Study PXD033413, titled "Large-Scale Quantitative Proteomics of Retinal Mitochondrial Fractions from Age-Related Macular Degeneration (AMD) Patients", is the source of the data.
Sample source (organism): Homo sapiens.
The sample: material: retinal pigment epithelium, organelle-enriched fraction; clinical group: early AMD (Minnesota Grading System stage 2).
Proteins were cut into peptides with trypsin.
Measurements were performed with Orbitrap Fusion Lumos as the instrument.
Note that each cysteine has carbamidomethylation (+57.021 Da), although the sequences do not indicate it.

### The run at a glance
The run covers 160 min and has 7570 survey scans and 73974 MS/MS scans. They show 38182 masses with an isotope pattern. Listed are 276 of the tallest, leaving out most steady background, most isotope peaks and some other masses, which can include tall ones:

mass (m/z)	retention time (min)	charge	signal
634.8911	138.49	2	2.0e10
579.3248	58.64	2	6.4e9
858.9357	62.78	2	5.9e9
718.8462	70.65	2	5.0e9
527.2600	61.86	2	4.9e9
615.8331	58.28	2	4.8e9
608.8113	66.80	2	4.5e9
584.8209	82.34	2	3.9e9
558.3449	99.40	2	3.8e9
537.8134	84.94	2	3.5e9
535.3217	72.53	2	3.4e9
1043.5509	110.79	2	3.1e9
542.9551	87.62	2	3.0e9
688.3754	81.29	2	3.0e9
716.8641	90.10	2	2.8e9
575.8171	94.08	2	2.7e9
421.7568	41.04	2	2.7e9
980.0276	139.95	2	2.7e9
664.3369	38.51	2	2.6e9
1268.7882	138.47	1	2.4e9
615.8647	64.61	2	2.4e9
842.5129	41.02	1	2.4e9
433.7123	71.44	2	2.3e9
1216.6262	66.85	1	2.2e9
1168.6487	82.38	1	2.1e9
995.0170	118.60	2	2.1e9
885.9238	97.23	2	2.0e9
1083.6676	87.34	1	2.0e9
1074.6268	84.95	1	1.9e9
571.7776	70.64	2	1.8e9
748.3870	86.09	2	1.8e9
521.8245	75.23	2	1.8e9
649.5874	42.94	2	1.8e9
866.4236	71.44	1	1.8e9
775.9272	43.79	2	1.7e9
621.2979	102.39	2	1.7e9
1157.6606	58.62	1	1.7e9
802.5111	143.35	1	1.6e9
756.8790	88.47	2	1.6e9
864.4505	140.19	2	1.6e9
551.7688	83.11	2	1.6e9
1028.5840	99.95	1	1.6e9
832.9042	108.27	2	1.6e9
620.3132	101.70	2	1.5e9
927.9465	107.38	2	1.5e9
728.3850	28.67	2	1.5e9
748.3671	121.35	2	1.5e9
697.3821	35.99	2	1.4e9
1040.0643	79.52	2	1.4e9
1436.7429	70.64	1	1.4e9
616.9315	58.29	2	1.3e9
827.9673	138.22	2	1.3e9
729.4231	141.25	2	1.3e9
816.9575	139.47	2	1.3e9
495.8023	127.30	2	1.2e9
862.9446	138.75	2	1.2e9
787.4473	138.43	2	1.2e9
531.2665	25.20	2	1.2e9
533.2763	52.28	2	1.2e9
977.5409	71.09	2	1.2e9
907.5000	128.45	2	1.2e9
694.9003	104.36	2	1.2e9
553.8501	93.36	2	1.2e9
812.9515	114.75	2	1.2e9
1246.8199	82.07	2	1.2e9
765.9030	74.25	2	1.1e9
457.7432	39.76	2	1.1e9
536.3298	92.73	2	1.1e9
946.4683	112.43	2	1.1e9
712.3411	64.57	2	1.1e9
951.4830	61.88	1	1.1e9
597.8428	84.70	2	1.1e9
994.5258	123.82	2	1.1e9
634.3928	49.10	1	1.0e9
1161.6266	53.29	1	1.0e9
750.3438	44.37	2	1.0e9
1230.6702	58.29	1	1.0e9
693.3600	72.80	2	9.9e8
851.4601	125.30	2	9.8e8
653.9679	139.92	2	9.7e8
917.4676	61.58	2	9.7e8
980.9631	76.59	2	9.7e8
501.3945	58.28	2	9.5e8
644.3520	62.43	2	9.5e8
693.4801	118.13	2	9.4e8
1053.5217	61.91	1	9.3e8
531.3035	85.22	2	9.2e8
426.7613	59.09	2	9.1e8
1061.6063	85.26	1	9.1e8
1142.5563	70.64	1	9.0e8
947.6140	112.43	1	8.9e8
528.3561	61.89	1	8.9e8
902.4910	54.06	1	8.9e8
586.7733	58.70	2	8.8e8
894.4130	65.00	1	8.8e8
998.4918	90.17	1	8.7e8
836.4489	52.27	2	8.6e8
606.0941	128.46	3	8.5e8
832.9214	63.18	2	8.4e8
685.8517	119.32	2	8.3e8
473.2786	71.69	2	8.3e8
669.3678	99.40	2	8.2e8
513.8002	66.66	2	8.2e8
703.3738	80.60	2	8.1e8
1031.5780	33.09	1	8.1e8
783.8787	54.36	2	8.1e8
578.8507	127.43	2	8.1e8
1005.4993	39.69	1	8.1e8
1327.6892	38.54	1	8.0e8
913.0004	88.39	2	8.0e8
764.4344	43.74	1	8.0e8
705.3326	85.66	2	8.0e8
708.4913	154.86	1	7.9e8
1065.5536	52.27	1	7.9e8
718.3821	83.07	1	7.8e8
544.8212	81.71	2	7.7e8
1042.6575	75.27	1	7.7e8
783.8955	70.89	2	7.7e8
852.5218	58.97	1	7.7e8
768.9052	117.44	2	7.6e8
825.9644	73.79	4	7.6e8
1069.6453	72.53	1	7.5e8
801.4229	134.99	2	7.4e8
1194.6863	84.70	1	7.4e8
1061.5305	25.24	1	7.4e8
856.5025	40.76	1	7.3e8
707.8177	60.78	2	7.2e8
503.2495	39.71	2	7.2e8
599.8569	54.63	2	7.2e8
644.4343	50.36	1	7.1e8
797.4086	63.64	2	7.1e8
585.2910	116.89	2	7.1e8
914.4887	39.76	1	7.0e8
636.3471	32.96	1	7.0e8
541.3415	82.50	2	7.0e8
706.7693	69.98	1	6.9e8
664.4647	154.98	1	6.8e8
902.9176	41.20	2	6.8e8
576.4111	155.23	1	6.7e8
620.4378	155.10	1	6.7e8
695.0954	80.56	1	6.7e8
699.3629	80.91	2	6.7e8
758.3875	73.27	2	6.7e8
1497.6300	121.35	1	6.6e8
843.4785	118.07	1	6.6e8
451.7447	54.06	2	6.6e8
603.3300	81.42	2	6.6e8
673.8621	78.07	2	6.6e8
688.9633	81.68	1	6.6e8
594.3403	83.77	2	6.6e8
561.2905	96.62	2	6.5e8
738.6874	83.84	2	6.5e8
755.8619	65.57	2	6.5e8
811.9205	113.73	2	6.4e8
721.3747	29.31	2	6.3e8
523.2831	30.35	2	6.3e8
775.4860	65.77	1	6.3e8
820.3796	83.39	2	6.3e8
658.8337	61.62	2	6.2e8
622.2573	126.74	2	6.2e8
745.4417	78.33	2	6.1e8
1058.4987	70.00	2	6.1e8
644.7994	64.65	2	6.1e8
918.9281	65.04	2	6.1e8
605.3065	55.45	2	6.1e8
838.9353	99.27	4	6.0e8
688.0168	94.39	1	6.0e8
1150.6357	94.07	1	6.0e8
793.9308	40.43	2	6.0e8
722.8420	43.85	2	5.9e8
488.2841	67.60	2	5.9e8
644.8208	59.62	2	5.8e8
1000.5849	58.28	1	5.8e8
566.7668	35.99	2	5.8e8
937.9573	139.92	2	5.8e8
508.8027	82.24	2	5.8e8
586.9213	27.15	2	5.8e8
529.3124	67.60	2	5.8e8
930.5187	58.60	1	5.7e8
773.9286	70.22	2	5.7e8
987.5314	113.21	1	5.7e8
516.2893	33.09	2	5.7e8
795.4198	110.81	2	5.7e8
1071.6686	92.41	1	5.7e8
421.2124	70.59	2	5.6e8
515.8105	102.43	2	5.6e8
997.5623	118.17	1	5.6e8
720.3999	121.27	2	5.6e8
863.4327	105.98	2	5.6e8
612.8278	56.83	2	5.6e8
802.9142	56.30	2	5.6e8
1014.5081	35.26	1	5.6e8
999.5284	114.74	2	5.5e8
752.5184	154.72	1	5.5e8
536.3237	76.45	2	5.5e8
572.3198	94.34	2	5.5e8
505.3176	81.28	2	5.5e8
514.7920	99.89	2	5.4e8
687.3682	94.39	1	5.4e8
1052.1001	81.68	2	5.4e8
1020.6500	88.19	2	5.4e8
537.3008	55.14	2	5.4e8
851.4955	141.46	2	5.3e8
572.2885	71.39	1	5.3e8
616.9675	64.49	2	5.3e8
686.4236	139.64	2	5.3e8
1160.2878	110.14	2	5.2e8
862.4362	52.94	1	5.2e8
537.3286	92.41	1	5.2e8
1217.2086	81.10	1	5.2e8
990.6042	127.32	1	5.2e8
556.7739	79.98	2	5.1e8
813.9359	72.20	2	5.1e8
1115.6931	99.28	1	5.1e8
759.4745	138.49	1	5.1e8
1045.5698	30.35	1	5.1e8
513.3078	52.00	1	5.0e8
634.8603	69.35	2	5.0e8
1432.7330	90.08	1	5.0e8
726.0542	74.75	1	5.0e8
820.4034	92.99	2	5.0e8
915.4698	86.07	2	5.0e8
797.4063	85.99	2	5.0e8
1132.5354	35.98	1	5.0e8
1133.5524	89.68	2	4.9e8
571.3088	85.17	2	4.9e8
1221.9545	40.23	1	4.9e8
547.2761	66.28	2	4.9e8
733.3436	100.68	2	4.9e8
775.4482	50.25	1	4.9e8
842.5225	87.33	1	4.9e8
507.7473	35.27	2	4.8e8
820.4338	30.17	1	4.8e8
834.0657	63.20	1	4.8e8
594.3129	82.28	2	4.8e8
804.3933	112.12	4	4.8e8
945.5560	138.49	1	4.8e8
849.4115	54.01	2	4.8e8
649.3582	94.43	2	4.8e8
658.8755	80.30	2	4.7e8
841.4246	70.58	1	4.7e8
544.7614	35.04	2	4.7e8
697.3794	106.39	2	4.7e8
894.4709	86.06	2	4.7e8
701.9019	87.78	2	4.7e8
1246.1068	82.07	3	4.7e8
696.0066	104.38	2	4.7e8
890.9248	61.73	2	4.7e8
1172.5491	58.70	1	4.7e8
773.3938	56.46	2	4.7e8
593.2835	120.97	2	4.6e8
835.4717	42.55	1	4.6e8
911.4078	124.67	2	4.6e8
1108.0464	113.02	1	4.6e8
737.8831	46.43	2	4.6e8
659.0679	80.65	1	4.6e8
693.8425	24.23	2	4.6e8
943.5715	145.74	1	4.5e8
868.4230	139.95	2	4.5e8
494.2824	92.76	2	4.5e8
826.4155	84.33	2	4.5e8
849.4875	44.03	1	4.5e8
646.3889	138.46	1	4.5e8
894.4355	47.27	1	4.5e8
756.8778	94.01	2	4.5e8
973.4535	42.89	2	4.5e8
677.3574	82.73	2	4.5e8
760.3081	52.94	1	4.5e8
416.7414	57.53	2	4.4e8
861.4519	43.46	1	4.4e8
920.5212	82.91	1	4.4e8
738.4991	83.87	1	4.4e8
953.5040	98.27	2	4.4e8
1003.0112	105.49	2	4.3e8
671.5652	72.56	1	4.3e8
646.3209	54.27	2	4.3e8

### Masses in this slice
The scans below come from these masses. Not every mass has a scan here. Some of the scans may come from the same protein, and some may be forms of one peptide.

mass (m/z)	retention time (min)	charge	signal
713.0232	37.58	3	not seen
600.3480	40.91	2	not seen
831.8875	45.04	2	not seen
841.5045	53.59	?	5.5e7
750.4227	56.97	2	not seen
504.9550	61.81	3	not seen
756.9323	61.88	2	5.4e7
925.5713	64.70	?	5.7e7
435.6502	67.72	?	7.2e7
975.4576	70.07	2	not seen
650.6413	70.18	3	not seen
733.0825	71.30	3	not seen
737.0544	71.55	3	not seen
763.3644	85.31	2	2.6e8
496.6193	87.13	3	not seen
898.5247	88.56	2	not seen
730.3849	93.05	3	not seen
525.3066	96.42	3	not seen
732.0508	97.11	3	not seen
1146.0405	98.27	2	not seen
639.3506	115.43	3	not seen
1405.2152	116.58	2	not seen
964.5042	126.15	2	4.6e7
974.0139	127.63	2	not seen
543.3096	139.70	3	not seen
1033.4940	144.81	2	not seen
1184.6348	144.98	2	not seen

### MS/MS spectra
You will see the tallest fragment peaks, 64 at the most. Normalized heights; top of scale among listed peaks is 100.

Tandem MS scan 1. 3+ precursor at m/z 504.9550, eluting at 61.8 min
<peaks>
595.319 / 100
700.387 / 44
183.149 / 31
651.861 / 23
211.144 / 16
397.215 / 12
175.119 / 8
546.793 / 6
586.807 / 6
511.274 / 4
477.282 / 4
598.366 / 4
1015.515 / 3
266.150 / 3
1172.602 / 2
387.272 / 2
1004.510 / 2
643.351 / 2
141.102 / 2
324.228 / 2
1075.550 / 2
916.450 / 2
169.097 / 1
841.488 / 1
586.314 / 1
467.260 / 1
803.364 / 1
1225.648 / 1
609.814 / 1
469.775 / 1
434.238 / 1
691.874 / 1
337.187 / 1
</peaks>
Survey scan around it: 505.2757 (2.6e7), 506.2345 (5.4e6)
Fragment assignments: 175.119 y1 +R, 387.272 y3 +IV, 511.274 y8²⁺, 546.793 y9²⁺ +A, 595.319 y10²⁺ +P, 397.215 y10³⁺, 651.861 y11²⁺ +L, 700.387 y12²⁺ +P, 467.260 y12³⁺, 211.144 b2 +IP, 324.228 b3 +L, 1004.510 y8-NH3, 1075.550 y9-NH3, 1172.602 y10-NH3, 586.314 y10-H2O²⁺, 586.807 y10-NH3²⁺, 643.351 y11-NH3²⁺, 691.874 y12-NH3²⁺, 183.149 a2, 141.102 int. PA-CO, 169.097 int. PA
Candidate: IPLPAGYREEIVR - 0.99
From: Lanosterol synthase (LSS, P48449)

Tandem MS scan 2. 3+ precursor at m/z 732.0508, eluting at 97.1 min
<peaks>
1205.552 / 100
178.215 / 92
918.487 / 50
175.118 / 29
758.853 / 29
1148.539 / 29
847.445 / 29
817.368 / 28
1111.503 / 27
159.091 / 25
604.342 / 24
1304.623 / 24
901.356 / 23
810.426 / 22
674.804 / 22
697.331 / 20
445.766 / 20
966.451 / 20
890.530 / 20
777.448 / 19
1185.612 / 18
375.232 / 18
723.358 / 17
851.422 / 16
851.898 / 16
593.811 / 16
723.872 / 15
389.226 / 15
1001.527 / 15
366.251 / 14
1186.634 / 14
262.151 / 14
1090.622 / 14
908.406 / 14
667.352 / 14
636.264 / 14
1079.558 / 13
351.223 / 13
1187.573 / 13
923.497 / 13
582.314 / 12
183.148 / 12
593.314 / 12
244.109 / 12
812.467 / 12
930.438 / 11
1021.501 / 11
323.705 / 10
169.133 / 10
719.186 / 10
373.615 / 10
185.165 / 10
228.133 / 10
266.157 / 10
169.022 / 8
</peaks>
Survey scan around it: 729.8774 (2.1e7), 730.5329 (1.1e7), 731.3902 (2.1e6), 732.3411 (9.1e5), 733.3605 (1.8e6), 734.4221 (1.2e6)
Fragment assignments: 175.118 y1 +R, 262.151 y2 +S, 375.232 y3 +I, 604.342 y5 +TQ, 847.445 y7 +GW, 918.487 y8 +A, 1148.539 y10 +N[Deamidated]D, 1205.552 y11 +G, 1304.623 y12 +V, 266.157 b2 +HK, 777.448 b7, 389.226 b7²⁺, 890.530 b8 +L, 445.766 b8²⁺, 851.422 y16-NH3²⁺, 1001.527 b19-H2O²⁺, 244.109 int. GW, 159.091 imm. W
Candidate: HKIPVMALVGN[Deamidated]DAGWTQISR - 0.95
From: 2-hydroxyacyl-CoA lyase 2 (ILVBL, A1L0T0)

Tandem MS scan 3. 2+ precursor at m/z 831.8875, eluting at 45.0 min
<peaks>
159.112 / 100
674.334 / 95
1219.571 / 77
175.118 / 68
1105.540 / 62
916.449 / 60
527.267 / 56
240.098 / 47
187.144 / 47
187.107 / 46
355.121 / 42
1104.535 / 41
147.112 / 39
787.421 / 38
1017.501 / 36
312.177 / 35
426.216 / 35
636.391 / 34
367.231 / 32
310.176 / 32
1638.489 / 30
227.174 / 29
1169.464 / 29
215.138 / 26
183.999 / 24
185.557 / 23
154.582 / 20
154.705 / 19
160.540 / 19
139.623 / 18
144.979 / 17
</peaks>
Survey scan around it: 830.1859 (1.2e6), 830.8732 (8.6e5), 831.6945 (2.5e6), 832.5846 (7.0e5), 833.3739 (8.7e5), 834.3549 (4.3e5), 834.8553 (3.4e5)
Fragment assignments: 175.118 y1 +R, 312.177 y2 +H, 426.216 y3 +N, 527.267 y4 +T, 674.334 y5 +F, 787.421 y6 +L, 916.449 y7 +E, 1017.501 y8 +T, 1104.535 y9 +S, 1219.571 y10 +D, 187.107 b2 +SV, 159.112 a2
Candidate: SVEQDSTELFTNHR - 0.99
From: Protein PTHB1 (BBS9, Q3SYG4)

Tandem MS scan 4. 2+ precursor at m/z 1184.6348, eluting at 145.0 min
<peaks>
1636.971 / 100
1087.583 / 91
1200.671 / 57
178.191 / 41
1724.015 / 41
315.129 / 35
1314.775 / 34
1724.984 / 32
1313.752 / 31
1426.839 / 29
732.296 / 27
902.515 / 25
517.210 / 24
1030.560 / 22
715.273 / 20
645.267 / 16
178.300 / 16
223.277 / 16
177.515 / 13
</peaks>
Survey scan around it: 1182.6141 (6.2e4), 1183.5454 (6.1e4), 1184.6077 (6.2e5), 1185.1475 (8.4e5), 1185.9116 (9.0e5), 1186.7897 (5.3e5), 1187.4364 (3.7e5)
Fragment assignments: 902.515 y8, 1030.560 y10 +GA, 1087.583 y11 +G, 1200.671 y12 +L, 1313.752 y13 +L, 1426.839 y14 +L, 1636.971 y16 +PI, 1724.015 y17 +S, 315.129 b3 +N[Deamidated]AQ, 517.210 b5 +MA, 645.267 b6 +Q, 732.296 b7 +S, 715.273 b7-NH3
Candidate: N[Deamidated]AQMAQSPILLLGGAASTLLQNR - 0.70; else NAQ[Deamidated]MAQSPILLLGGAASTLLQNR - 0.15; else another sequence or form - 0.15
From: 2-hydroxyacyl-CoA lyase 2 (ILVBL, A1L0T0)

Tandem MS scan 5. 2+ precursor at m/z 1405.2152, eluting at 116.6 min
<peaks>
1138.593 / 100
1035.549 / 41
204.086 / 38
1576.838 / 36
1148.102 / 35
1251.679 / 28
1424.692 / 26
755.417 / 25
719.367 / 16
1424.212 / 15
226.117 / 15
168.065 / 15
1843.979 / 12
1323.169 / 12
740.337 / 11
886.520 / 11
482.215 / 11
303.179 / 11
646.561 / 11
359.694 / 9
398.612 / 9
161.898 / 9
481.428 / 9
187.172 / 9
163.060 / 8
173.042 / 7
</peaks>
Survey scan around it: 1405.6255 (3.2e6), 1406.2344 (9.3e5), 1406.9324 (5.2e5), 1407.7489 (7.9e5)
Fragment assignments: 303.179 y2 +QR, 755.417 y6, 1138.593 y10, 1251.679 y11 +I, 1576.838 y14 +PLD, 1843.979 y17 +GPL, 1035.549 y19²⁺ +PE, 1148.102 y21²⁺ +PQ, 740.337 b7, 226.117 int. PQ
Candidate: AGAWEPQPEGPLPLDIPQASPQQVQR - 0.90
From: 2-hydroxyacyl-CoA lyase 2 (ILVBL, A1L0T0)

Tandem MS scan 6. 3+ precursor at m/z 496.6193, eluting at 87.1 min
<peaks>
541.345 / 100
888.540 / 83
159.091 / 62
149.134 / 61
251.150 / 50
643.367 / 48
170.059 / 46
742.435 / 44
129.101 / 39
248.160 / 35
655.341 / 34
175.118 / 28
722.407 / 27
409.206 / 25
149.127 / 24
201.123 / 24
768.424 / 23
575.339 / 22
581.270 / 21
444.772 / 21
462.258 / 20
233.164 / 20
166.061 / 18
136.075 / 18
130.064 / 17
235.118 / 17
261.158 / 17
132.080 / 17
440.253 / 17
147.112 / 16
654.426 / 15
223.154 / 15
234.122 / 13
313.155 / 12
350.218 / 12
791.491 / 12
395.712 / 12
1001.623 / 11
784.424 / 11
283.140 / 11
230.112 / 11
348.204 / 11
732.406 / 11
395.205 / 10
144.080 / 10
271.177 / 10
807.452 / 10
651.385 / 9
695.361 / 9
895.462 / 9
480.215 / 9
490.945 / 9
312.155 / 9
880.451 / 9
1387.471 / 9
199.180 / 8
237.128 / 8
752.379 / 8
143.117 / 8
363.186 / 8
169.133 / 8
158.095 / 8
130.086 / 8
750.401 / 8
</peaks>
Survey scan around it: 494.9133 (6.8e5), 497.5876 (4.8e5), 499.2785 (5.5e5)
Fragment assignments: 175.118 y1 +R, 541.345 y5, 271.177 y5²⁺, 654.426 y6 +I, 791.491 y7 +H, 888.540 y8 +P, 444.772 y8²⁺, 1001.623 y9 +L, 651.385 y12²⁺ +ATQ, 158.095 y1-NH3, 409.206 b7-NH3²⁺, 490.945 p-NH3³⁺, 348.204 int. LPH, 159.091 imm. W
Candidate: WATQLPHIPVAVR - 0.99
From: Protein PTHB1 (BBS9, Q3SYG4)

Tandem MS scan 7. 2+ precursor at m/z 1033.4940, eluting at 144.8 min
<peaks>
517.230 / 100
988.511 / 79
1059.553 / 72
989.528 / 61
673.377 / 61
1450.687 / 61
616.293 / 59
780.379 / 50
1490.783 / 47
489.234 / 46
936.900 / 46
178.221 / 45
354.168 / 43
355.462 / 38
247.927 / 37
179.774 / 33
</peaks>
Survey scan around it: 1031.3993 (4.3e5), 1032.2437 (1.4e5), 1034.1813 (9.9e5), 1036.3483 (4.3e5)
Fragment assignments: 673.377 y5, 988.511 y8 +SID, 1059.553 y9 +A, 1450.687 y12 +EDF, 354.168 b3 +[Gln->pyro-Glu]-QEL, 517.230 b4 +Y, 616.293 b5 +V, 489.234 a4
Candidate: [Gln->pyro-Glu]-QELYVEDFASIDWLAQR - 0.90
From: Lanosterol synthase (LSS, P48449)

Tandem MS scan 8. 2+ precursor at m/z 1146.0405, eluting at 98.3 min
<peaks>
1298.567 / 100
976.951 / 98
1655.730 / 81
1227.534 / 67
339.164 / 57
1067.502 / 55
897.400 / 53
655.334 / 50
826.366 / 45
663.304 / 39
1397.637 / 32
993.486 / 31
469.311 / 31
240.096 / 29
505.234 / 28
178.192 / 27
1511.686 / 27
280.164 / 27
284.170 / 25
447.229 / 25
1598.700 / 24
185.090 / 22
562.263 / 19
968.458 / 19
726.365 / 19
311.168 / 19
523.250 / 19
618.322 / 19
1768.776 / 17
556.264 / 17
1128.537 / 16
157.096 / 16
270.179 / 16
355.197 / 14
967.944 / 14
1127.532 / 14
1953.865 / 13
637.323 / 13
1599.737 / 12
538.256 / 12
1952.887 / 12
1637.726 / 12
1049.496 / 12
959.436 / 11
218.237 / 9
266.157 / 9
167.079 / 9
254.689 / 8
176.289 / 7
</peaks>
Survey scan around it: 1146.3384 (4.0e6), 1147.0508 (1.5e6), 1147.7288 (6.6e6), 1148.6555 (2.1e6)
Fragment assignments: 284.170 y2 +HK, 447.229 y3 +Y, 562.263 y4 +D, 663.304 y5 +T, 826.366 y6 +Y, 897.400 y7 +A, 1067.502 y9 +GL, 1227.534 y10 +C, 1298.567 y11 +A, 1397.637 y12 +V, 1511.686 y13 +N, 1598.700 y14 +S, 1655.730 y15 +G, 1952.887 y18 +PSL, 976.951 y18²⁺, 240.096 b2 +[Glu->pyro-Glu]-EQ, 339.164 b3 +V, 523.250 b5 +PS, 993.486 b10, 266.157 y2-H2O, 1049.496 y9-H2O, 1637.726 y15-H2O, 967.944 y18-H2O²⁺, 505.234 b5-H2O, 618.322 b6-H2O, 311.168 a3, 157.096 int. PS-CO, 167.079 int. PS-H2O, 185.090 int. PS, 556.264 int. PSLGSN
Candidate: [Glu->pyro-Glu]-EQVPSLGSNVACGLAYTDYHK - 0.75; else another sequence or form - 0.25
From: 2-hydroxyacyl-CoA lyase 2 (ILVBL, A1L0T0), if the peptide is right

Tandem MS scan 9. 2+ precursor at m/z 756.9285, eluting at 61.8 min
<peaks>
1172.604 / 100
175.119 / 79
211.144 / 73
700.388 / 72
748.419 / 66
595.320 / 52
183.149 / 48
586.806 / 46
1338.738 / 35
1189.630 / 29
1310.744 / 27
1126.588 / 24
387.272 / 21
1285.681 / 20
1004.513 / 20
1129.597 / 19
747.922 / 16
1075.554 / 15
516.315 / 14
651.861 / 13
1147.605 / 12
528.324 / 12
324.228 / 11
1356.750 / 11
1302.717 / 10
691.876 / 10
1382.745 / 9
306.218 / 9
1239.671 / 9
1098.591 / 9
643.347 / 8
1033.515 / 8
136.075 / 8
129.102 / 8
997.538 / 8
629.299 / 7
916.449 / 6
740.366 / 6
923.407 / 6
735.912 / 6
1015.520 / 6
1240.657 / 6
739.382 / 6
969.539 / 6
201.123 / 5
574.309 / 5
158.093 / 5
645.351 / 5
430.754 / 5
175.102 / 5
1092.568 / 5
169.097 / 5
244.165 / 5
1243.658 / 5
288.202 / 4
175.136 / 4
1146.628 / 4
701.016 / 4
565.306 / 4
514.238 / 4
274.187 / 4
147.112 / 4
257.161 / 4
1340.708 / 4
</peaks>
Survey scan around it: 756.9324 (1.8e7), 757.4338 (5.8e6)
The same neutral mass as scan 1, at another charge and at about the same time. Recurring here: that scan's b2, b3, y1, y3, y10²⁺, y11²⁺ and y12²⁺.
Fragment assignments: 175.119 y1 +R, 274.187 y2 +V, 387.272 y3 +I, 516.315 y4 +E, 645.351 y5 +E, 1189.630 y10, 595.320 y10²⁺, 1302.717 y11 +L, 651.861 y11²⁺, 700.388 y12²⁺ +P, 211.144 b2 +IP, 324.228 b3 +L, 997.538 b9, 1126.588 b10 +E, 1239.671 b11 +I, 1338.738 b12 +V, 158.093 y1-NH3, 257.161 y2-NH3, 1004.513 y8-NH3, 1075.554 y9-NH3, 1172.604 y10-NH3, 586.806 y10-NH3²⁺, 1285.681 y11-NH3, 643.347 y11-NH3²⁺, 1382.745 y12-NH3, 691.876 y12-NH3²⁺, 306.218 b3-H2O, 183.149 a2, 1098.591 a10, 1310.744 a12, 747.922 p-H2O²⁺, 748.419 p-NH3²⁺, 169.097 int. PA, 136.075 imm. Y
Candidate: IPLPAGYREEIVR - 0.99
From: Lanosterol synthase (LSS, P48449)

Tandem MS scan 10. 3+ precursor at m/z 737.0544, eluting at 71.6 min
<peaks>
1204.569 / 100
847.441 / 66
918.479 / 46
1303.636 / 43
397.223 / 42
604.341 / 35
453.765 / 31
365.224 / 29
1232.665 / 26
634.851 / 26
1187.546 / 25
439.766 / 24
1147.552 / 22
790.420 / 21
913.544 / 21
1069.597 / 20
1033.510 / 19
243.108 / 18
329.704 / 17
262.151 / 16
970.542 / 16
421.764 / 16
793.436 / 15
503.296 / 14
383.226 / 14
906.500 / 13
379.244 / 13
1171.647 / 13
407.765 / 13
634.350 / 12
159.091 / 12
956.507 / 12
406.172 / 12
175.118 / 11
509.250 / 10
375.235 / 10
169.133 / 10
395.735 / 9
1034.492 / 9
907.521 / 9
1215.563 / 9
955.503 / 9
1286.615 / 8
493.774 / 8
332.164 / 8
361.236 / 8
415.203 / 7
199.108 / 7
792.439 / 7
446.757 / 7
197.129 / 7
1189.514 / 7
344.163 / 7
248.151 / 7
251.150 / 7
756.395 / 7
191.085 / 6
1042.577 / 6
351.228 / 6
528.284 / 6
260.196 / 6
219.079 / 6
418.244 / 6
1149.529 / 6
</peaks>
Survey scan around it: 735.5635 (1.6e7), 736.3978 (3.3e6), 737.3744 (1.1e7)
Compared with scan 2, this peptide measures about 15.01 Da heavier. The peaks in common include that scan's y1, y2, y3, y5, y7 and y8.
Fragment assignments: 175.118 y1 +R, 262.151 y2 +S, 375.235 y3 +I, 503.296 y4 +Q, 604.341 y5 +T, 790.420 y6 +W, 847.441 y7 +G, 918.479 y8 +A, 1033.510 y9 +D, 1147.552 y10 +N, 1204.569 y11 +G, 1303.636 y12 +V, 379.244 b3 +HKI, 793.436 b7, 397.223 b7²⁺, 453.765 b8²⁺ +L, 1187.546 y11-NH3, 1286.615 y12-NH3, 248.151 b2-H2O, 361.236 b3-H2O, 169.133 int. PV-CO, 191.085 int. M[Oxidation]A-CO, 197.129 int. PV, 219.079 int. M[Oxidation]A, 332.164 int. M[Oxidation]AL, 344.163 int. PVM[Oxidation], 415.203 int. PVM[Oxidation]A, 528.284 int. PVM[Oxidation]AL, 159.091 imm. W
Candidate: HKIPVM[Oxidation]ALVGNDAGWTQISR - 0.99
From: 2-hydroxyacyl-CoA lyase 2 (ILVBL, A1L0T0)

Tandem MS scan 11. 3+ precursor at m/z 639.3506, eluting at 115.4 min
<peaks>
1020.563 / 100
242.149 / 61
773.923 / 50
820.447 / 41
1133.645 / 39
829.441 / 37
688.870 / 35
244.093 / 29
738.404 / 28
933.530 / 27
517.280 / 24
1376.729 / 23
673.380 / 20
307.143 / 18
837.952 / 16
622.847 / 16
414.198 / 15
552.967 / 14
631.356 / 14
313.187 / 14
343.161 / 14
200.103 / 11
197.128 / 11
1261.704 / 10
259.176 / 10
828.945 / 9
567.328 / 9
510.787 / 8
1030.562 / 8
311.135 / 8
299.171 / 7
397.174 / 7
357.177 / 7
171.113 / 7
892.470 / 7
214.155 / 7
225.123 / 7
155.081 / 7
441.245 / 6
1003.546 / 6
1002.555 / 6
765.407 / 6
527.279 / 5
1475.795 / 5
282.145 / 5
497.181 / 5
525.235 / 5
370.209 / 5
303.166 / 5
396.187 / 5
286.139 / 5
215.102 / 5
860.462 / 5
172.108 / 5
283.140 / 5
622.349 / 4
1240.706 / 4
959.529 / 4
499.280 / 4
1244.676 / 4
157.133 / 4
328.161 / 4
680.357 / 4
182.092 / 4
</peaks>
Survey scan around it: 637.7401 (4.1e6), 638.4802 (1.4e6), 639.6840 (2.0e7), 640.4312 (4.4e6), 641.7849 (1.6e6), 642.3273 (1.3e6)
Fragment assignments: 307.143 y2 +CK, 517.280 y4 +PL, 673.380 y5 +R, 820.447 y6 +F, 933.530 y7 +L, 1020.563 y8 +S, 510.787 y8²⁺, 1133.645 y9 +L, 567.328 y9²⁺, 1261.704 y10 +Q, 631.356 y10²⁺, 1376.729 y11 +D, 688.870 y11²⁺, 1475.795 y12 +V, 738.404 y12²⁺, 773.923 y13²⁺ +A, 837.952 y14²⁺ +Q, 242.149 b3 +GAL, 370.209 b4 +Q, 441.245 b5 +A, 1002.555 y8-H2O, 1003.546 y8-NH3, 1244.676 y10-NH3, 622.349 y10-H2O²⁺, 622.847 y10-NH3²⁺, 680.357 y11-NH3²⁺, 765.407 y13-NH3²⁺, 828.945 y14-H2O²⁺, 829.441 y14-NH3²⁺, 214.155 a3, 171.113 int. AV, 172.108 int. QA-CO, 200.103 int. QA, 215.102 int. VD, 244.093 int. DQ, 286.139 int. AVD, 299.171 int. QAV, 313.187 int. ALQ, 343.161 int. VDQ, 357.177 int. DQL, 414.198 int. QAVD, 527.279 int. RPLC
Candidate: GALQAVDQLSLFRPLCK - 0.99
From: 2-hydroxyacyl-CoA lyase 2 (ILVBL, A1L0T0)

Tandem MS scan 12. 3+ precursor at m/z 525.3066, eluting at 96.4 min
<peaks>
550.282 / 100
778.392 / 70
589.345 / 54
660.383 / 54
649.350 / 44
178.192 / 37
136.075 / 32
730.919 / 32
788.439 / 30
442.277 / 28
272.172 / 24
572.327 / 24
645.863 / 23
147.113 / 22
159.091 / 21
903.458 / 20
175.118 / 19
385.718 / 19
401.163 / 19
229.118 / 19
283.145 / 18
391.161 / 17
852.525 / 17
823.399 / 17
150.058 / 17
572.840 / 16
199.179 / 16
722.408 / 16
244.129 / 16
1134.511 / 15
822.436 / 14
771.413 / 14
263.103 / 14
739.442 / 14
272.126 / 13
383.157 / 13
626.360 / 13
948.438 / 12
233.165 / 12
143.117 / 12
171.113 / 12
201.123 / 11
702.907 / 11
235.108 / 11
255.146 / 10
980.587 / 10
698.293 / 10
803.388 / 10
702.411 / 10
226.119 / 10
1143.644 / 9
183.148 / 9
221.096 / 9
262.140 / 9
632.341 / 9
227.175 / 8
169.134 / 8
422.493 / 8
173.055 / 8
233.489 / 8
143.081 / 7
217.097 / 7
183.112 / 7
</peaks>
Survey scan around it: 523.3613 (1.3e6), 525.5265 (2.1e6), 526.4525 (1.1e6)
Fragment assignments: 147.113 y1 +K, 262.140 y2 +D, 626.360 y5 +HKV, 739.442 y6 +L, 852.525 y7 +L, 980.587 y8 +Q, 1143.644 y9 +Y, 572.327 y9²⁺, 645.863 y10²⁺ +F, 702.411 y11²⁺ +L, 730.919 y12²⁺ +G, 171.113 b2 +LG, 244.129 y2-H2O, 722.408 y6-NH3, 143.117 a2, 136.075 imm. Y, 702.907 y11²⁺+i
Candidate: LGLFYQLLHKVDK - 0.99
From: 2-hydroxyacyl-CoA lyase 2 (ILVBL, A1L0T0)
Further peaks fit a co-eluting peptide: DGVEVPFMR/2 at m/z 525.26, with 173.055 b2, 175.118 y1, 401.163 b4, 550.282 y4, 649.350 y5, 778.392 y6

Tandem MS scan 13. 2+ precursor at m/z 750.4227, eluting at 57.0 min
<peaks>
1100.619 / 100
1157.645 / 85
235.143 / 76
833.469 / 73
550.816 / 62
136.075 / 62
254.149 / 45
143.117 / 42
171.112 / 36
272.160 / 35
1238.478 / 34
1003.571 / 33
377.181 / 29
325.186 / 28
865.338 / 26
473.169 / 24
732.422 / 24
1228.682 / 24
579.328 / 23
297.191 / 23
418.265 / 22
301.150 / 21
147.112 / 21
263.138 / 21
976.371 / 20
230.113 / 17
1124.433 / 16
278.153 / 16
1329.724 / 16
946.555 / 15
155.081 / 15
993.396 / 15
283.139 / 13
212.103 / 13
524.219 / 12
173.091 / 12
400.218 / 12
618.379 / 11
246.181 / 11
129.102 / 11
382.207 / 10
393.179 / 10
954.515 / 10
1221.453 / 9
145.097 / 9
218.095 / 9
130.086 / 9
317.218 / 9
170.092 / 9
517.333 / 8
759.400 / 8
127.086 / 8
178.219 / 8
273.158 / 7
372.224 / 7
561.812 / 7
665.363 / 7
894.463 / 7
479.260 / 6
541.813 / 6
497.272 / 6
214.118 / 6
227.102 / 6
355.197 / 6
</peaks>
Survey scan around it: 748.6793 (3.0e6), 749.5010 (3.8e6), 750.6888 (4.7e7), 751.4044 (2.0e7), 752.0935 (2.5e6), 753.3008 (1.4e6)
Fragment assignments: 147.112 y1 +K, 246.181 y2 +V, 317.218 y3 +A, 418.265 y4 +T, 517.333 y5 +V, 618.379 y6 +T, 732.422 y7 +N, 833.469 y8 +T, 946.555 y9 +L, 1003.571 y10 +G, 1100.619 y11 +P, 550.816 y11²⁺, 1157.645 y12 +G, 579.328 y12²⁺, 1228.682 y13 +A, 1329.724 y14 +T, 665.363 y14²⁺, 171.112 b2 +AV, 272.160 b3 +T, 400.218 b5 +AG, 497.272 b6 +P, 129.102 y1-H2O, 130.086 y1-NH3, 541.813 y11-H2O²⁺, 254.149 b3-H2O, 325.186 b4-H2O, 382.207 b5-H2O, 479.260 b6-H2O, 143.117 a2, 372.224 a5, 127.086 int. GP-CO, 145.097 int. TA-CO, 155.081 int. GP, 173.091 int. TA, 212.103 int. GPG, 230.113 int. TAG, 283.139 int. AGPG
Candidate: AVTAGPGLTNTVTAVK - 0.99
From: 2-hydroxyacyl-CoA lyase 2 (ILVBL, A1L0T0)

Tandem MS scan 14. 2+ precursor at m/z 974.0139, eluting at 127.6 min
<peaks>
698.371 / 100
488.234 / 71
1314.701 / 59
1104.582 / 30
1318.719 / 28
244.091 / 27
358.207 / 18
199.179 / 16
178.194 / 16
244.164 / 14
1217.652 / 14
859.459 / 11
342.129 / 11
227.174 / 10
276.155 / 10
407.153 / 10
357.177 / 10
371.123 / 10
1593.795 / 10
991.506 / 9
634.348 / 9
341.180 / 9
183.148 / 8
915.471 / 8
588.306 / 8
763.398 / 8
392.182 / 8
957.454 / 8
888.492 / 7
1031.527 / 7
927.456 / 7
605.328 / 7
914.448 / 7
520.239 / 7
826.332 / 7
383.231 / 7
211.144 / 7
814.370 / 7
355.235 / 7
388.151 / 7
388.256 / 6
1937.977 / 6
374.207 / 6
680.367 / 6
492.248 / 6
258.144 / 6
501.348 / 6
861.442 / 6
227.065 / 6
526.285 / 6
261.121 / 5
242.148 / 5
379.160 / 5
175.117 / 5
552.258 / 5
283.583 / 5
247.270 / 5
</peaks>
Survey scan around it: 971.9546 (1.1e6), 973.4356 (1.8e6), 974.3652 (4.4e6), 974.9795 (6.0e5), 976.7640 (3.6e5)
Fragment assignments: 388.256 y3 +LQK, 501.348 y4 +I, 888.492 y7 +VCQ, 1104.582 y9 +TD, 1217.652 y10 +I, 1314.701 y11 +P, 227.174 b2 +LL, 355.235 b3 +Q, 258.144 y2-NH3, 199.179 a2, 357.177 int. LQD, 374.207 int. YPI, 407.153 int. QDY, 520.239 int. LQDY, 526.285 int. PITDV
Candidate: LLQDYPITDVCQILQK - 0.99
From: TBC1 domain family member 13 (TBC1D13, Q9NVG8)

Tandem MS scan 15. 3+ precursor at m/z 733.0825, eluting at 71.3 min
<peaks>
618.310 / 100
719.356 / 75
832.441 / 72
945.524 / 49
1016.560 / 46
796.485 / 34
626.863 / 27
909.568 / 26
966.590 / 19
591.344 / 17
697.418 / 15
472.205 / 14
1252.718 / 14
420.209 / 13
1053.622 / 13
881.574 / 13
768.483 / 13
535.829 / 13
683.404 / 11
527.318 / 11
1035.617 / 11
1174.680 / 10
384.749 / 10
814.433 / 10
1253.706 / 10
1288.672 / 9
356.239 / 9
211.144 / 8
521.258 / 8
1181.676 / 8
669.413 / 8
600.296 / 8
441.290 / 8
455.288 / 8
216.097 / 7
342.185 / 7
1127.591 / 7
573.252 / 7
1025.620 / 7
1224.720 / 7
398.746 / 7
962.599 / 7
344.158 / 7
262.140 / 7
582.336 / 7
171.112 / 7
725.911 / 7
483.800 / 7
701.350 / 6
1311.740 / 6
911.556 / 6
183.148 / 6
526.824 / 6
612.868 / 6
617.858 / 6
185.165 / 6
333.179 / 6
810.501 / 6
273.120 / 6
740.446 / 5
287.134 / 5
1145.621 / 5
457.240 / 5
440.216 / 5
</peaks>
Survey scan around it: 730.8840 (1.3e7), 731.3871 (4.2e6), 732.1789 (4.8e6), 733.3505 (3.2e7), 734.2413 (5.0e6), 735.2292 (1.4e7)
Fragment assignments: 262.140 y2 +DK, 333.179 y3 +A, 420.209 y4 +S, 521.258 y5 +T, 618.310 y6 +P, 719.356 y7 +T, 832.441 y8 +L, 945.524 y9 +L, 1016.560 y10 +A, 1288.672 y13 +GSQ, 356.239 b3 +AKR, 697.418 b6 +PLM, 796.485 b7 +V, 398.746 b7²⁺, 909.568 b8 +L, 455.288 b8²⁺, 966.590 b9 +G, 483.800 b9²⁺, 1053.622 b10 +S, 527.318 b10²⁺, 1181.676 b11 +Q, 591.344 b11²⁺, 1252.718 b12 +A, 626.863 b12²⁺, 683.404 b13²⁺ +L, 600.296 y6-H2O, 701.350 y7-H2O, 814.433 y8-H2O, 1127.591 y11-NH3, 1035.617 b10-H2O, 582.336 b11-H2O²⁺, 617.858 b12-H2O²⁺, 881.574 a8, 1224.720 a12, 171.112 int. LG, 183.148 int. PL-CO, 211.144 int. PL, 216.097 int. SQ, 273.120 int. GSQ, 287.134 int. SQA, 342.185 int. PLM, 344.158 int. GSQA, 472.205 int. PTSAD
Candidate: AKRPLMVLGSQALLTPTSADK - 0.99
From: 2-hydroxyacyl-CoA lyase 2 (ILVBL, A1L0T0)

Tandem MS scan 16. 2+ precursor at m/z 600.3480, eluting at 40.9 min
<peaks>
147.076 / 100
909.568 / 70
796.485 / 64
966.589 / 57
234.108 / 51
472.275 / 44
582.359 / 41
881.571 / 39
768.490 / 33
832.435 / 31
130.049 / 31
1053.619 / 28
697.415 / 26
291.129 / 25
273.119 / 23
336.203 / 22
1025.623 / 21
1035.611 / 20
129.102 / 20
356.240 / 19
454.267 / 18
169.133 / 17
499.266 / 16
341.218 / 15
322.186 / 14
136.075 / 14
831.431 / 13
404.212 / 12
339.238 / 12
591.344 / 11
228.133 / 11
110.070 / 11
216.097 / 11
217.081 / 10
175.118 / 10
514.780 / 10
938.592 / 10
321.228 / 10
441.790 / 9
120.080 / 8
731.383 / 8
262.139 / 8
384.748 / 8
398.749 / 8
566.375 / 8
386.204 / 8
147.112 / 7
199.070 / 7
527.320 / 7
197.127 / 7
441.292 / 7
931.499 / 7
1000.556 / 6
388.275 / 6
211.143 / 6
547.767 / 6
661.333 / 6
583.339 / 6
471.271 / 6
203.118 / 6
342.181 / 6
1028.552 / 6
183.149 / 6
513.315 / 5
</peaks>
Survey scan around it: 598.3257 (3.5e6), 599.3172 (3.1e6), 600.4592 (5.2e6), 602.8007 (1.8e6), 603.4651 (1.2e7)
Relative to scan 15, the neutral mass is about 997.54 Da lighter. Recurring here: scan 15's b3, b6, b7, b7²⁺, b8, b9 and b10. Shifted by that mass: scan 15's y13 to 291.129 (y3 here).
Fragment assignments: 147.076 y1 +Q, 234.108 y2 +S, 291.129 y3 +G, 404.212 y4 +L, 1000.556 y9, 356.240 b3 +AKR, 566.375 b5 +PL, 697.415 b6 +M, 796.485 b7 +V, 398.749 b7²⁺, 909.568 b8 +L, 966.589 b9 +G, 1053.619 b10 +S, 130.049 y1-NH3, 216.097 y2-H2O, 217.081 y2-NH3, 273.119 y3-H2O, 386.204 y4-H2O, 1035.611 b10-H2O, 768.490 a7, 881.571 a8, 938.592 a9, 1025.623 a10, 591.344 p-H2O²⁺, 183.149 int. PL-CO, 211.143 int. PL, 342.181 int. PLM
Candidate: AKRPLMVLGSQ - 0.99
From: 2-hydroxyacyl-CoA lyase 2 (ILVBL, A1L0T0)

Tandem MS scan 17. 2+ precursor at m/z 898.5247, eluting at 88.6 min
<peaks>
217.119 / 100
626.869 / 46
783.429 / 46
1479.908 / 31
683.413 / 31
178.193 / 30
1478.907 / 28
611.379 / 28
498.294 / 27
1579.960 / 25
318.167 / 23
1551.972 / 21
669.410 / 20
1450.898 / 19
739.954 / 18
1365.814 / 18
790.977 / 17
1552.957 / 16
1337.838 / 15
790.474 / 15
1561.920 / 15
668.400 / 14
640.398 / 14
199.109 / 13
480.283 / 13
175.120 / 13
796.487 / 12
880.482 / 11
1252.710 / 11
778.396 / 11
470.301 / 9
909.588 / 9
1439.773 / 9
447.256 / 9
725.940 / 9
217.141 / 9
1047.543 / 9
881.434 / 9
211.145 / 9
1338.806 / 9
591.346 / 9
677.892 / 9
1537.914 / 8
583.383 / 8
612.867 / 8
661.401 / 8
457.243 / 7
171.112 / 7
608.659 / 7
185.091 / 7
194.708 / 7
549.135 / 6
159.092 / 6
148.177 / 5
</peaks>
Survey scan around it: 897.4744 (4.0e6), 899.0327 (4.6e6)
Compared with scan 15, the neutral mass is about 401.19 Da lighter. Recurring here: that scan's b7, b8, b11²⁺, b12, b12²⁺ and b13²⁺. Moved by the same mass: scan 15's y6 to 217.119 (y2 here), y7 to 318.167 (y3 here).
Fragment assignments: 217.119 y2 +PT, 318.167 y3 +T, 796.487 b7, 909.588 b8 +L, 591.346 b11²⁺ +GSQ, 1252.710 b12 +A, 626.869 b12²⁺, 1365.814 b13 +L, 683.413 b13²⁺, 1478.907 b14 +L, 739.954 b14²⁺, 1579.960 b15 +T, 790.474 b15²⁺, 199.109 y2-H2O, 1561.920 b15-H2O, 1450.898 a14, 211.145 int. PL, 790.977 b15²⁺+i, 1479.908 b14+i
Candidate: AKRPLMVLGSQALLTPT - 0.90
From: 2-hydroxyacyl-CoA lyase 2 (ILVBL, A1L0T0)

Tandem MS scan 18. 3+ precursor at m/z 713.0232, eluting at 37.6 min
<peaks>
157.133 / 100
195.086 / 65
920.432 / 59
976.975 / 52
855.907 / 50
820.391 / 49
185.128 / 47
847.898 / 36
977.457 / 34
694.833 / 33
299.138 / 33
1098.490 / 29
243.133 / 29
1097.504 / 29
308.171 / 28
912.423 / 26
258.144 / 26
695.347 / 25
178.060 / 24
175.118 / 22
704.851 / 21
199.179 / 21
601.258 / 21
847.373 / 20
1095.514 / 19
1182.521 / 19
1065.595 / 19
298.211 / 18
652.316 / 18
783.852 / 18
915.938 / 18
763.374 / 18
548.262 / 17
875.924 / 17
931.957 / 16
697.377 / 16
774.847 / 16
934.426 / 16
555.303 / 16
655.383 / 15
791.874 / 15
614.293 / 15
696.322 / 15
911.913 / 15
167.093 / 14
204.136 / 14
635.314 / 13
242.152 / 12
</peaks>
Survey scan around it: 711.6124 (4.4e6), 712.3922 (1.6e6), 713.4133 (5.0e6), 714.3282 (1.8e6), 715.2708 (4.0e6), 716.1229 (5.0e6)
Fragment assignments: 635.314 y5, 1095.514 y9, 548.262 y9²⁺, 694.833 y11²⁺ +HR, 763.374 y12²⁺ +H, 791.874 y13²⁺ +G, 820.391 y14²⁺ +G, 855.907 y15²⁺ +A, 920.432 y16²⁺ +E, 976.975 y17²⁺ +L, 185.128 b2 +AL, 298.211 b3 +L, 555.303 b6 +EAG, 931.957 b17²⁺, 258.144 y2-NH3, 911.913 y16-NH3²⁺, 157.133 a2, 167.093 int. GH-CO, 195.086 int. GH, 243.133 int. LE, 912.423 y16-NH3²⁺+i
Candidate: ALLEAGGHHRPEFSSCLQK - 0.99
From: Lanosterol synthase (LSS, P48449)

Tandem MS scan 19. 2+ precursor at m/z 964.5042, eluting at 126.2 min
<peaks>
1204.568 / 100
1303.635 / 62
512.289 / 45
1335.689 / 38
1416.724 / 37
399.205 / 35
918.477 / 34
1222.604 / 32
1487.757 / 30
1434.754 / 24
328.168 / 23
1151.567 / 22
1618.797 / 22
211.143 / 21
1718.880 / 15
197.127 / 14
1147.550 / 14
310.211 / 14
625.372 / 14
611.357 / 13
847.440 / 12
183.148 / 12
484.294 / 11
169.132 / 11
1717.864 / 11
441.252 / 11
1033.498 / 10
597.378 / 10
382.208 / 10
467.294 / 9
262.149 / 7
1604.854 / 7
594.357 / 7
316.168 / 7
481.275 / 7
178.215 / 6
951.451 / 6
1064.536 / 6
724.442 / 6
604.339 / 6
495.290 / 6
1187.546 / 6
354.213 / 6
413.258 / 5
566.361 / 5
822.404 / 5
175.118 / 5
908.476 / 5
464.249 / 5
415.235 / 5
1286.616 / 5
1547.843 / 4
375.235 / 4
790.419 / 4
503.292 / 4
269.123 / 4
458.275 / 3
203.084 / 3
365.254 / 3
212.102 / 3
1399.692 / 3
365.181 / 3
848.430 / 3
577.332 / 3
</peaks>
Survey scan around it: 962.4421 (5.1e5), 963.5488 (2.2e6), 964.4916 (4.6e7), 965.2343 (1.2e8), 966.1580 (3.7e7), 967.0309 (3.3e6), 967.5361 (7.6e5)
Compared with scan 2, the neutral mass is about 266.14 Da lighter. The peaks in common include that scan's y1, y2, y3, y5, y7 and y8.
Fragment assignments: 175.118 y1 +R, 262.149 y2 +S, 375.235 y3 +I, 503.292 y4 +Q, 604.339 y5 +T, 790.419 y6 +W, 847.440 y7 +G, 918.477 y8 +A, 1033.498 y9 +D, 1147.550 y10 +N, 1204.568 y11 +G, 1303.635 y12 +V, 1416.724 y13 +L, 1487.757 y14 +A, 1618.797 y15 +M, 1717.864 y16 +V, 211.143 b2 +IP, 310.211 b3 +V, 441.252 b4 +M, 512.289 b5 +A, 625.372 b6 +L, 724.442 b7 +V, 1187.546 y11-NH3, 1286.616 y12-NH3, 1399.692 y13-NH3, 1064.536 b11-NH3, 183.148 a2, 413.258 a4, 484.294 a5, 597.378 a6, 169.132 int. PV-CO, 197.127 int. PV, 203.084 int. MA, 316.168 int. MAL, 328.168 int. PVM, 399.205 int. PVMA, 415.235 int. VMAL, 611.357 int. PVMALV, 1718.880 y16+i
Candidate: IPVMALVGNDAGWTQISR - 0.99
From: 2-hydroxyacyl-CoA lyase 2 (ILVBL, A1L0T0)
Further peaks fit a co-eluting peptide: LPNGLVIASLENYSPVSR/2 at m/z 965.02, with 382.208 b4, 458.275 y4, 495.290 b5, 594.357 b6, 822.404 y7, 951.451 y8, 1151.567 y10, 1222.604 y11, 1335.689 y12, 1434.754 y13, 1547.843 y14, 1604.854 y15

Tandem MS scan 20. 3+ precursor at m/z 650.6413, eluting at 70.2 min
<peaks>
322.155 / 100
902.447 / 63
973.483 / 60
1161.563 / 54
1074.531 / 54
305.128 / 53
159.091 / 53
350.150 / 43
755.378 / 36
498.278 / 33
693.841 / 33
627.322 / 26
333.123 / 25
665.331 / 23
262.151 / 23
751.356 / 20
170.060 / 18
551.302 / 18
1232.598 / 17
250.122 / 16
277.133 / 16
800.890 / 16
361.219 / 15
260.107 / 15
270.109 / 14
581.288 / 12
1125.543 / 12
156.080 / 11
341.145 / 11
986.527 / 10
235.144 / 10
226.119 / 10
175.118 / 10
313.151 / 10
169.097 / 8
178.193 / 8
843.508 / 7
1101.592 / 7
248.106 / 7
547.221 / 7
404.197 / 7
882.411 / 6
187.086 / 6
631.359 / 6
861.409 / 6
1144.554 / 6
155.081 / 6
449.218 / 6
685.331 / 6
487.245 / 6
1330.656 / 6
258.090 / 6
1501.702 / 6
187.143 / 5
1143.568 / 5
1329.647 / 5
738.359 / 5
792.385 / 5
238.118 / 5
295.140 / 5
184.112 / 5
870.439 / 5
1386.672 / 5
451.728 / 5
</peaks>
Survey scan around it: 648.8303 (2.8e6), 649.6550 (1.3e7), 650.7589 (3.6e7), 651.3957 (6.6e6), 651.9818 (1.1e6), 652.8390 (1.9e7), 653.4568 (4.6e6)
Fragment assignments: 175.118 y1 +R, 262.151 y2 +S, 361.219 y3 +V, 498.278 y4 +H, 627.322 y5 +E, 755.378 y6 +Q, 902.447 y7 +F, 451.728 y7²⁺, 973.483 y8 +A, 487.245 y8²⁺, 1074.531 y9 +T, 1161.563 y10 +S, 581.288 y10²⁺, 1232.598 y11 +A, 1329.647 y12 +P, 665.331 y12²⁺, 1386.672 y13 +G, 693.841 y13²⁺, 1501.702 y14 +D, 751.356 y14²⁺, 800.890 y15²⁺ +V, 350.150 b2 +WY, 449.218 b3 +V, 738.359 y6-NH3, 685.331 y13-NH3²⁺, 322.155 a2, 155.081 int. GP, 169.097 int. PA, 226.119 int. GPA, 270.109 int. DGP, 313.151 int. GPAS, 341.145 int. DGPA, 159.091 imm. W, 1330.656 y12+i
Candidate: WYVDGPASTAFQEHVSR - 0.99
From: Lanosterol synthase (LSS, P48449)

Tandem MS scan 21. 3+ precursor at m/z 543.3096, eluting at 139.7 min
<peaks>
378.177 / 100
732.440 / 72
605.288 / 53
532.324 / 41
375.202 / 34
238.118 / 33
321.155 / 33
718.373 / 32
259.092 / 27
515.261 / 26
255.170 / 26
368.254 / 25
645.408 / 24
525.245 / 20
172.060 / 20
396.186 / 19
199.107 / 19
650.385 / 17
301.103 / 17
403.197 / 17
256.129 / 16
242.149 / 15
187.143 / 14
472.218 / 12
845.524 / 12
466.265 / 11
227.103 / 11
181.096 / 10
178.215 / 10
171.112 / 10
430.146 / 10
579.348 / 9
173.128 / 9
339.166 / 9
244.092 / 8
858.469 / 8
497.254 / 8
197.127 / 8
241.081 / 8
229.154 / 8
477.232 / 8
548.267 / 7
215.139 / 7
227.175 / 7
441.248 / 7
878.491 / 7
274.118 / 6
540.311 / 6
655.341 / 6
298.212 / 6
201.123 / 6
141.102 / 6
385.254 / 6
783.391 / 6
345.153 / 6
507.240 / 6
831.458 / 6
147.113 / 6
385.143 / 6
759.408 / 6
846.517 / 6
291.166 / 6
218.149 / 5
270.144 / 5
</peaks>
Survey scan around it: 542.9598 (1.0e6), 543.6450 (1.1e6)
Against scan 11, the neutral mass is about 288.12 Da lighter. The peaks in common include that scan's b3 and b5. Shifted by that mass: that scan's y4 to 229.154 (y2 here), y5 to 385.254 (y3 here), y6 to 532.324 (y4 here), y7 to 645.408 (y5 here), y8 to 732.440 (y6 here).
Fragment assignments: 229.154 y2 +PL, 385.254 y3 +R, 532.324 y4 +F, 645.408 y5 +L, 732.440 y6 +S, 845.524 y7 +L, 242.149 b3 +GAL, 441.248 b5 +QA, 540.311 b6 +V, 655.341 b7 +D, 783.391 b8 +Q
Candidate: GALQAVDQLSLFRPL - 0.99
From: 2-hydroxyacyl-CoA lyase 2 (ILVBL, A1L0T0)

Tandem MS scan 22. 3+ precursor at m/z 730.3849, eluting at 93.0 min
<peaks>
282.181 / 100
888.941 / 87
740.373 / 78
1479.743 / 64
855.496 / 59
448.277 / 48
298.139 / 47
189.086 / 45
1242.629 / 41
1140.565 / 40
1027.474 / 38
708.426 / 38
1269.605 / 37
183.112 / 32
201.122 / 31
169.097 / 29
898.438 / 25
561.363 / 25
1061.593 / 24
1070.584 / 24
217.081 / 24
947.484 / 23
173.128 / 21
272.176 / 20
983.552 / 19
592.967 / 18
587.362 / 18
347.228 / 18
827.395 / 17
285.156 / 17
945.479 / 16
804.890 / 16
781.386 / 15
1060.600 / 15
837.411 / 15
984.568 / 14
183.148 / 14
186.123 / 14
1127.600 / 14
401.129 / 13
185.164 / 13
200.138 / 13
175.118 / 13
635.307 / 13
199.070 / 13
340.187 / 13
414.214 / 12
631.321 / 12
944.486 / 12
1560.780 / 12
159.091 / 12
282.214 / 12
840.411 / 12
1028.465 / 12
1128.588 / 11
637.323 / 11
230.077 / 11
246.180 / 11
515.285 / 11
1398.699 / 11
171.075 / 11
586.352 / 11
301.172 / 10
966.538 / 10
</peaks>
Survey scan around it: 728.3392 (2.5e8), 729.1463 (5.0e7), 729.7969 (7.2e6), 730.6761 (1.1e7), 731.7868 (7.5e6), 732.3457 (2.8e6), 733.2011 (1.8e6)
Fragment assignments: 175.118 y1 +R, 740.373 y6, 827.395 y7 +S, 898.438 y8 +A, 1027.474 y9 +E, 1140.565 y10 +I, 1269.605 y11 +E, 635.307 y11²⁺, 1479.743 y13 +PI, 804.890 y14²⁺ +E, 840.411 y15²⁺ +A, 888.941 y16²⁺ +P, 945.479 y17²⁺ +L, 201.122 b2 +VT, 183.112 b2-H2O, 282.181 b3-H2O, 173.128 a2, 169.097 int. PA, 298.139 int. PAE, 340.187 int. EPI
Candidate: VTVLPAEPIEIEASHADIER - 0.99
From: Ras association domain-containing protein 8 (RASSF8, Q8NHQ8)

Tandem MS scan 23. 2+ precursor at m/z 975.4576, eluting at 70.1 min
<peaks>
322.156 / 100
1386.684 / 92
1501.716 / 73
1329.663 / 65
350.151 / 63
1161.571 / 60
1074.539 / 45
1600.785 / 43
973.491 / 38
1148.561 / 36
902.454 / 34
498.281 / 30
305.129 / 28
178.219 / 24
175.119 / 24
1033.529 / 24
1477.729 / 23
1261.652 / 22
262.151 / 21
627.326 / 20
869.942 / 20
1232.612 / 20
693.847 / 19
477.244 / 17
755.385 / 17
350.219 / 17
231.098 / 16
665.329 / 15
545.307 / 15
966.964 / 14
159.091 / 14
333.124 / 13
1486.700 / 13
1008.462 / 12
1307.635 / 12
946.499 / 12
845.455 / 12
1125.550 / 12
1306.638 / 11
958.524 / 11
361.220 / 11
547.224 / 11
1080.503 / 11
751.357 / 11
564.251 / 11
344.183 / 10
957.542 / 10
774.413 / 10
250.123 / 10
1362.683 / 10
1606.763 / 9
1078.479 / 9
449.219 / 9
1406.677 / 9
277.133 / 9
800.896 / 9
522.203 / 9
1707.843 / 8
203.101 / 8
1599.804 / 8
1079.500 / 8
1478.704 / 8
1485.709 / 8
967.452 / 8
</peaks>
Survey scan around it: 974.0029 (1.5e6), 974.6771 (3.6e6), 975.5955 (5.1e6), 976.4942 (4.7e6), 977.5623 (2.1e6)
Same neutral mass as scan 20, in a different charge state and at about the same time. Recurring here: that scan's y11, y12, y12²⁺, y13, y13²⁺, y14, y14²⁺ and y15²⁺.
Fragment assignments: 175.119 y1 +R, 262.151 y2 +S, 361.220 y3 +V, 498.281 y4 +H, 627.326 y5 +E, 755.385 y6 +Q, 902.454 y7 +F, 973.491 y8 +A, 1074.539 y9 +T, 1161.571 y10 +S, 1232.612 y11 +A, 1329.663 y12 +P, 665.329 y12²⁺, 1386.684 y13 +G, 693.847 y13²⁺, 1501.716 y14 +D, 751.357 y14²⁺, 1600.785 y15 +V, 800.896 y15²⁺, 350.151 b2 +WY, 449.219 b3 +V, 564.251 b4 +D, 322.156 a2, 966.964 p-NH3²⁺, 159.091 imm. W
Candidate: WYVDGPASTAFQEHVSR - 0.99
From: Lanosterol synthase (LSS, P48449)

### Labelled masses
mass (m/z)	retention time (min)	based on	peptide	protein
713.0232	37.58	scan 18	ALLEAGGHHRPEFSSCLQK	LSS
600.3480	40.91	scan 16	AKRPLMVLGSQ	ILVBL
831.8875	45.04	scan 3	SVEQDSTELFTNHR	BBS9
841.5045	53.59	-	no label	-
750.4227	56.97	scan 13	AVTAGPGLTNTVTAVK	ILVBL
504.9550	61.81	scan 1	IPLPAGYREEIVR	LSS
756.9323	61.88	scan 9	IPLPAGYREEIVR	LSS
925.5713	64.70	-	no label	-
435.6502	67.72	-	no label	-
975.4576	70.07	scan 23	WYVDGPASTAFQEHVSR	LSS
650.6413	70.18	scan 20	WYVDGPASTAFQEHVSR	LSS
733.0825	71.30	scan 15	AKRPLMVLGSQALLTPTSADK	ILVBL
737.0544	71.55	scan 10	HKIPVM[Oxidation]ALVGNDAGWTQISR	ILVBL
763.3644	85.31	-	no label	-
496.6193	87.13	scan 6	WATQLPHIPVAVR	BBS9
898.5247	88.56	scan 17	AKRPLMVLGSQALLTPT	ILVBL
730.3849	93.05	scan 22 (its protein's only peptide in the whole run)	VTVLPAEPIEIEASHADIER	RASSF8 (rests on one peptide)
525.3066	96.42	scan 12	LGLFYQLLHKVDK	ILVBL
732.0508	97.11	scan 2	HKIPVMALVGN[Deamidated]DAGWTQISR	ILVBL
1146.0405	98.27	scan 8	[Glu->pyro-Glu]-EQVPSLGSNVACGLAYTDYHK (uncertain)	ILVBL, if the peptide is right
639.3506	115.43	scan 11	GALQAVDQLSLFRPLCK	ILVBL
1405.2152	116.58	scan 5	AGAWEPQPEGPLPLDIPQASPQQVQR	ILVBL
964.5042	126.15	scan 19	IPVMALVGNDAGWTQISR	ILVBL
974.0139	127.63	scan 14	LLQDYPITDVCQILQK	TBC1D13
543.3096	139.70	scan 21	GALQAVDQLSLFRPL	ILVBL
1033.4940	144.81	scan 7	[Gln->pyro-Glu]-QELYVEDFASIDWLAQR	LSS
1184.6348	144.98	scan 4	N[Deamidated]AQMAQSPILLLGGAASTLLQNR (site uncertain)	ILVBL

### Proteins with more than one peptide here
- Scans 1, 7, 9, 18, 20 and 23: 4 peptides of Lanosterol synthase (LSS, P48449). These scans cover residues 117-129, 261-277, 348-364 and 395-413 of its 732 residues.
- Scans 2, 4, 5, 10, 11, 12, 13, 15, 16, 17, 19 and 21: 11 peptides of 2-hydroxyacyl-CoA lyase 2 (ILVBL, A1L0T0). These scans cover residues 36-48, 119-174, 250-275, 283-303 and 537-556 of its 632 residues. Scan 8 may belong here too.
- Scans 3 and 6: 2 peptides of Protein PTHB1 (BBS9, Q3SYG4). These scans cover residues 322-334 and 855-868 of its 887 residues.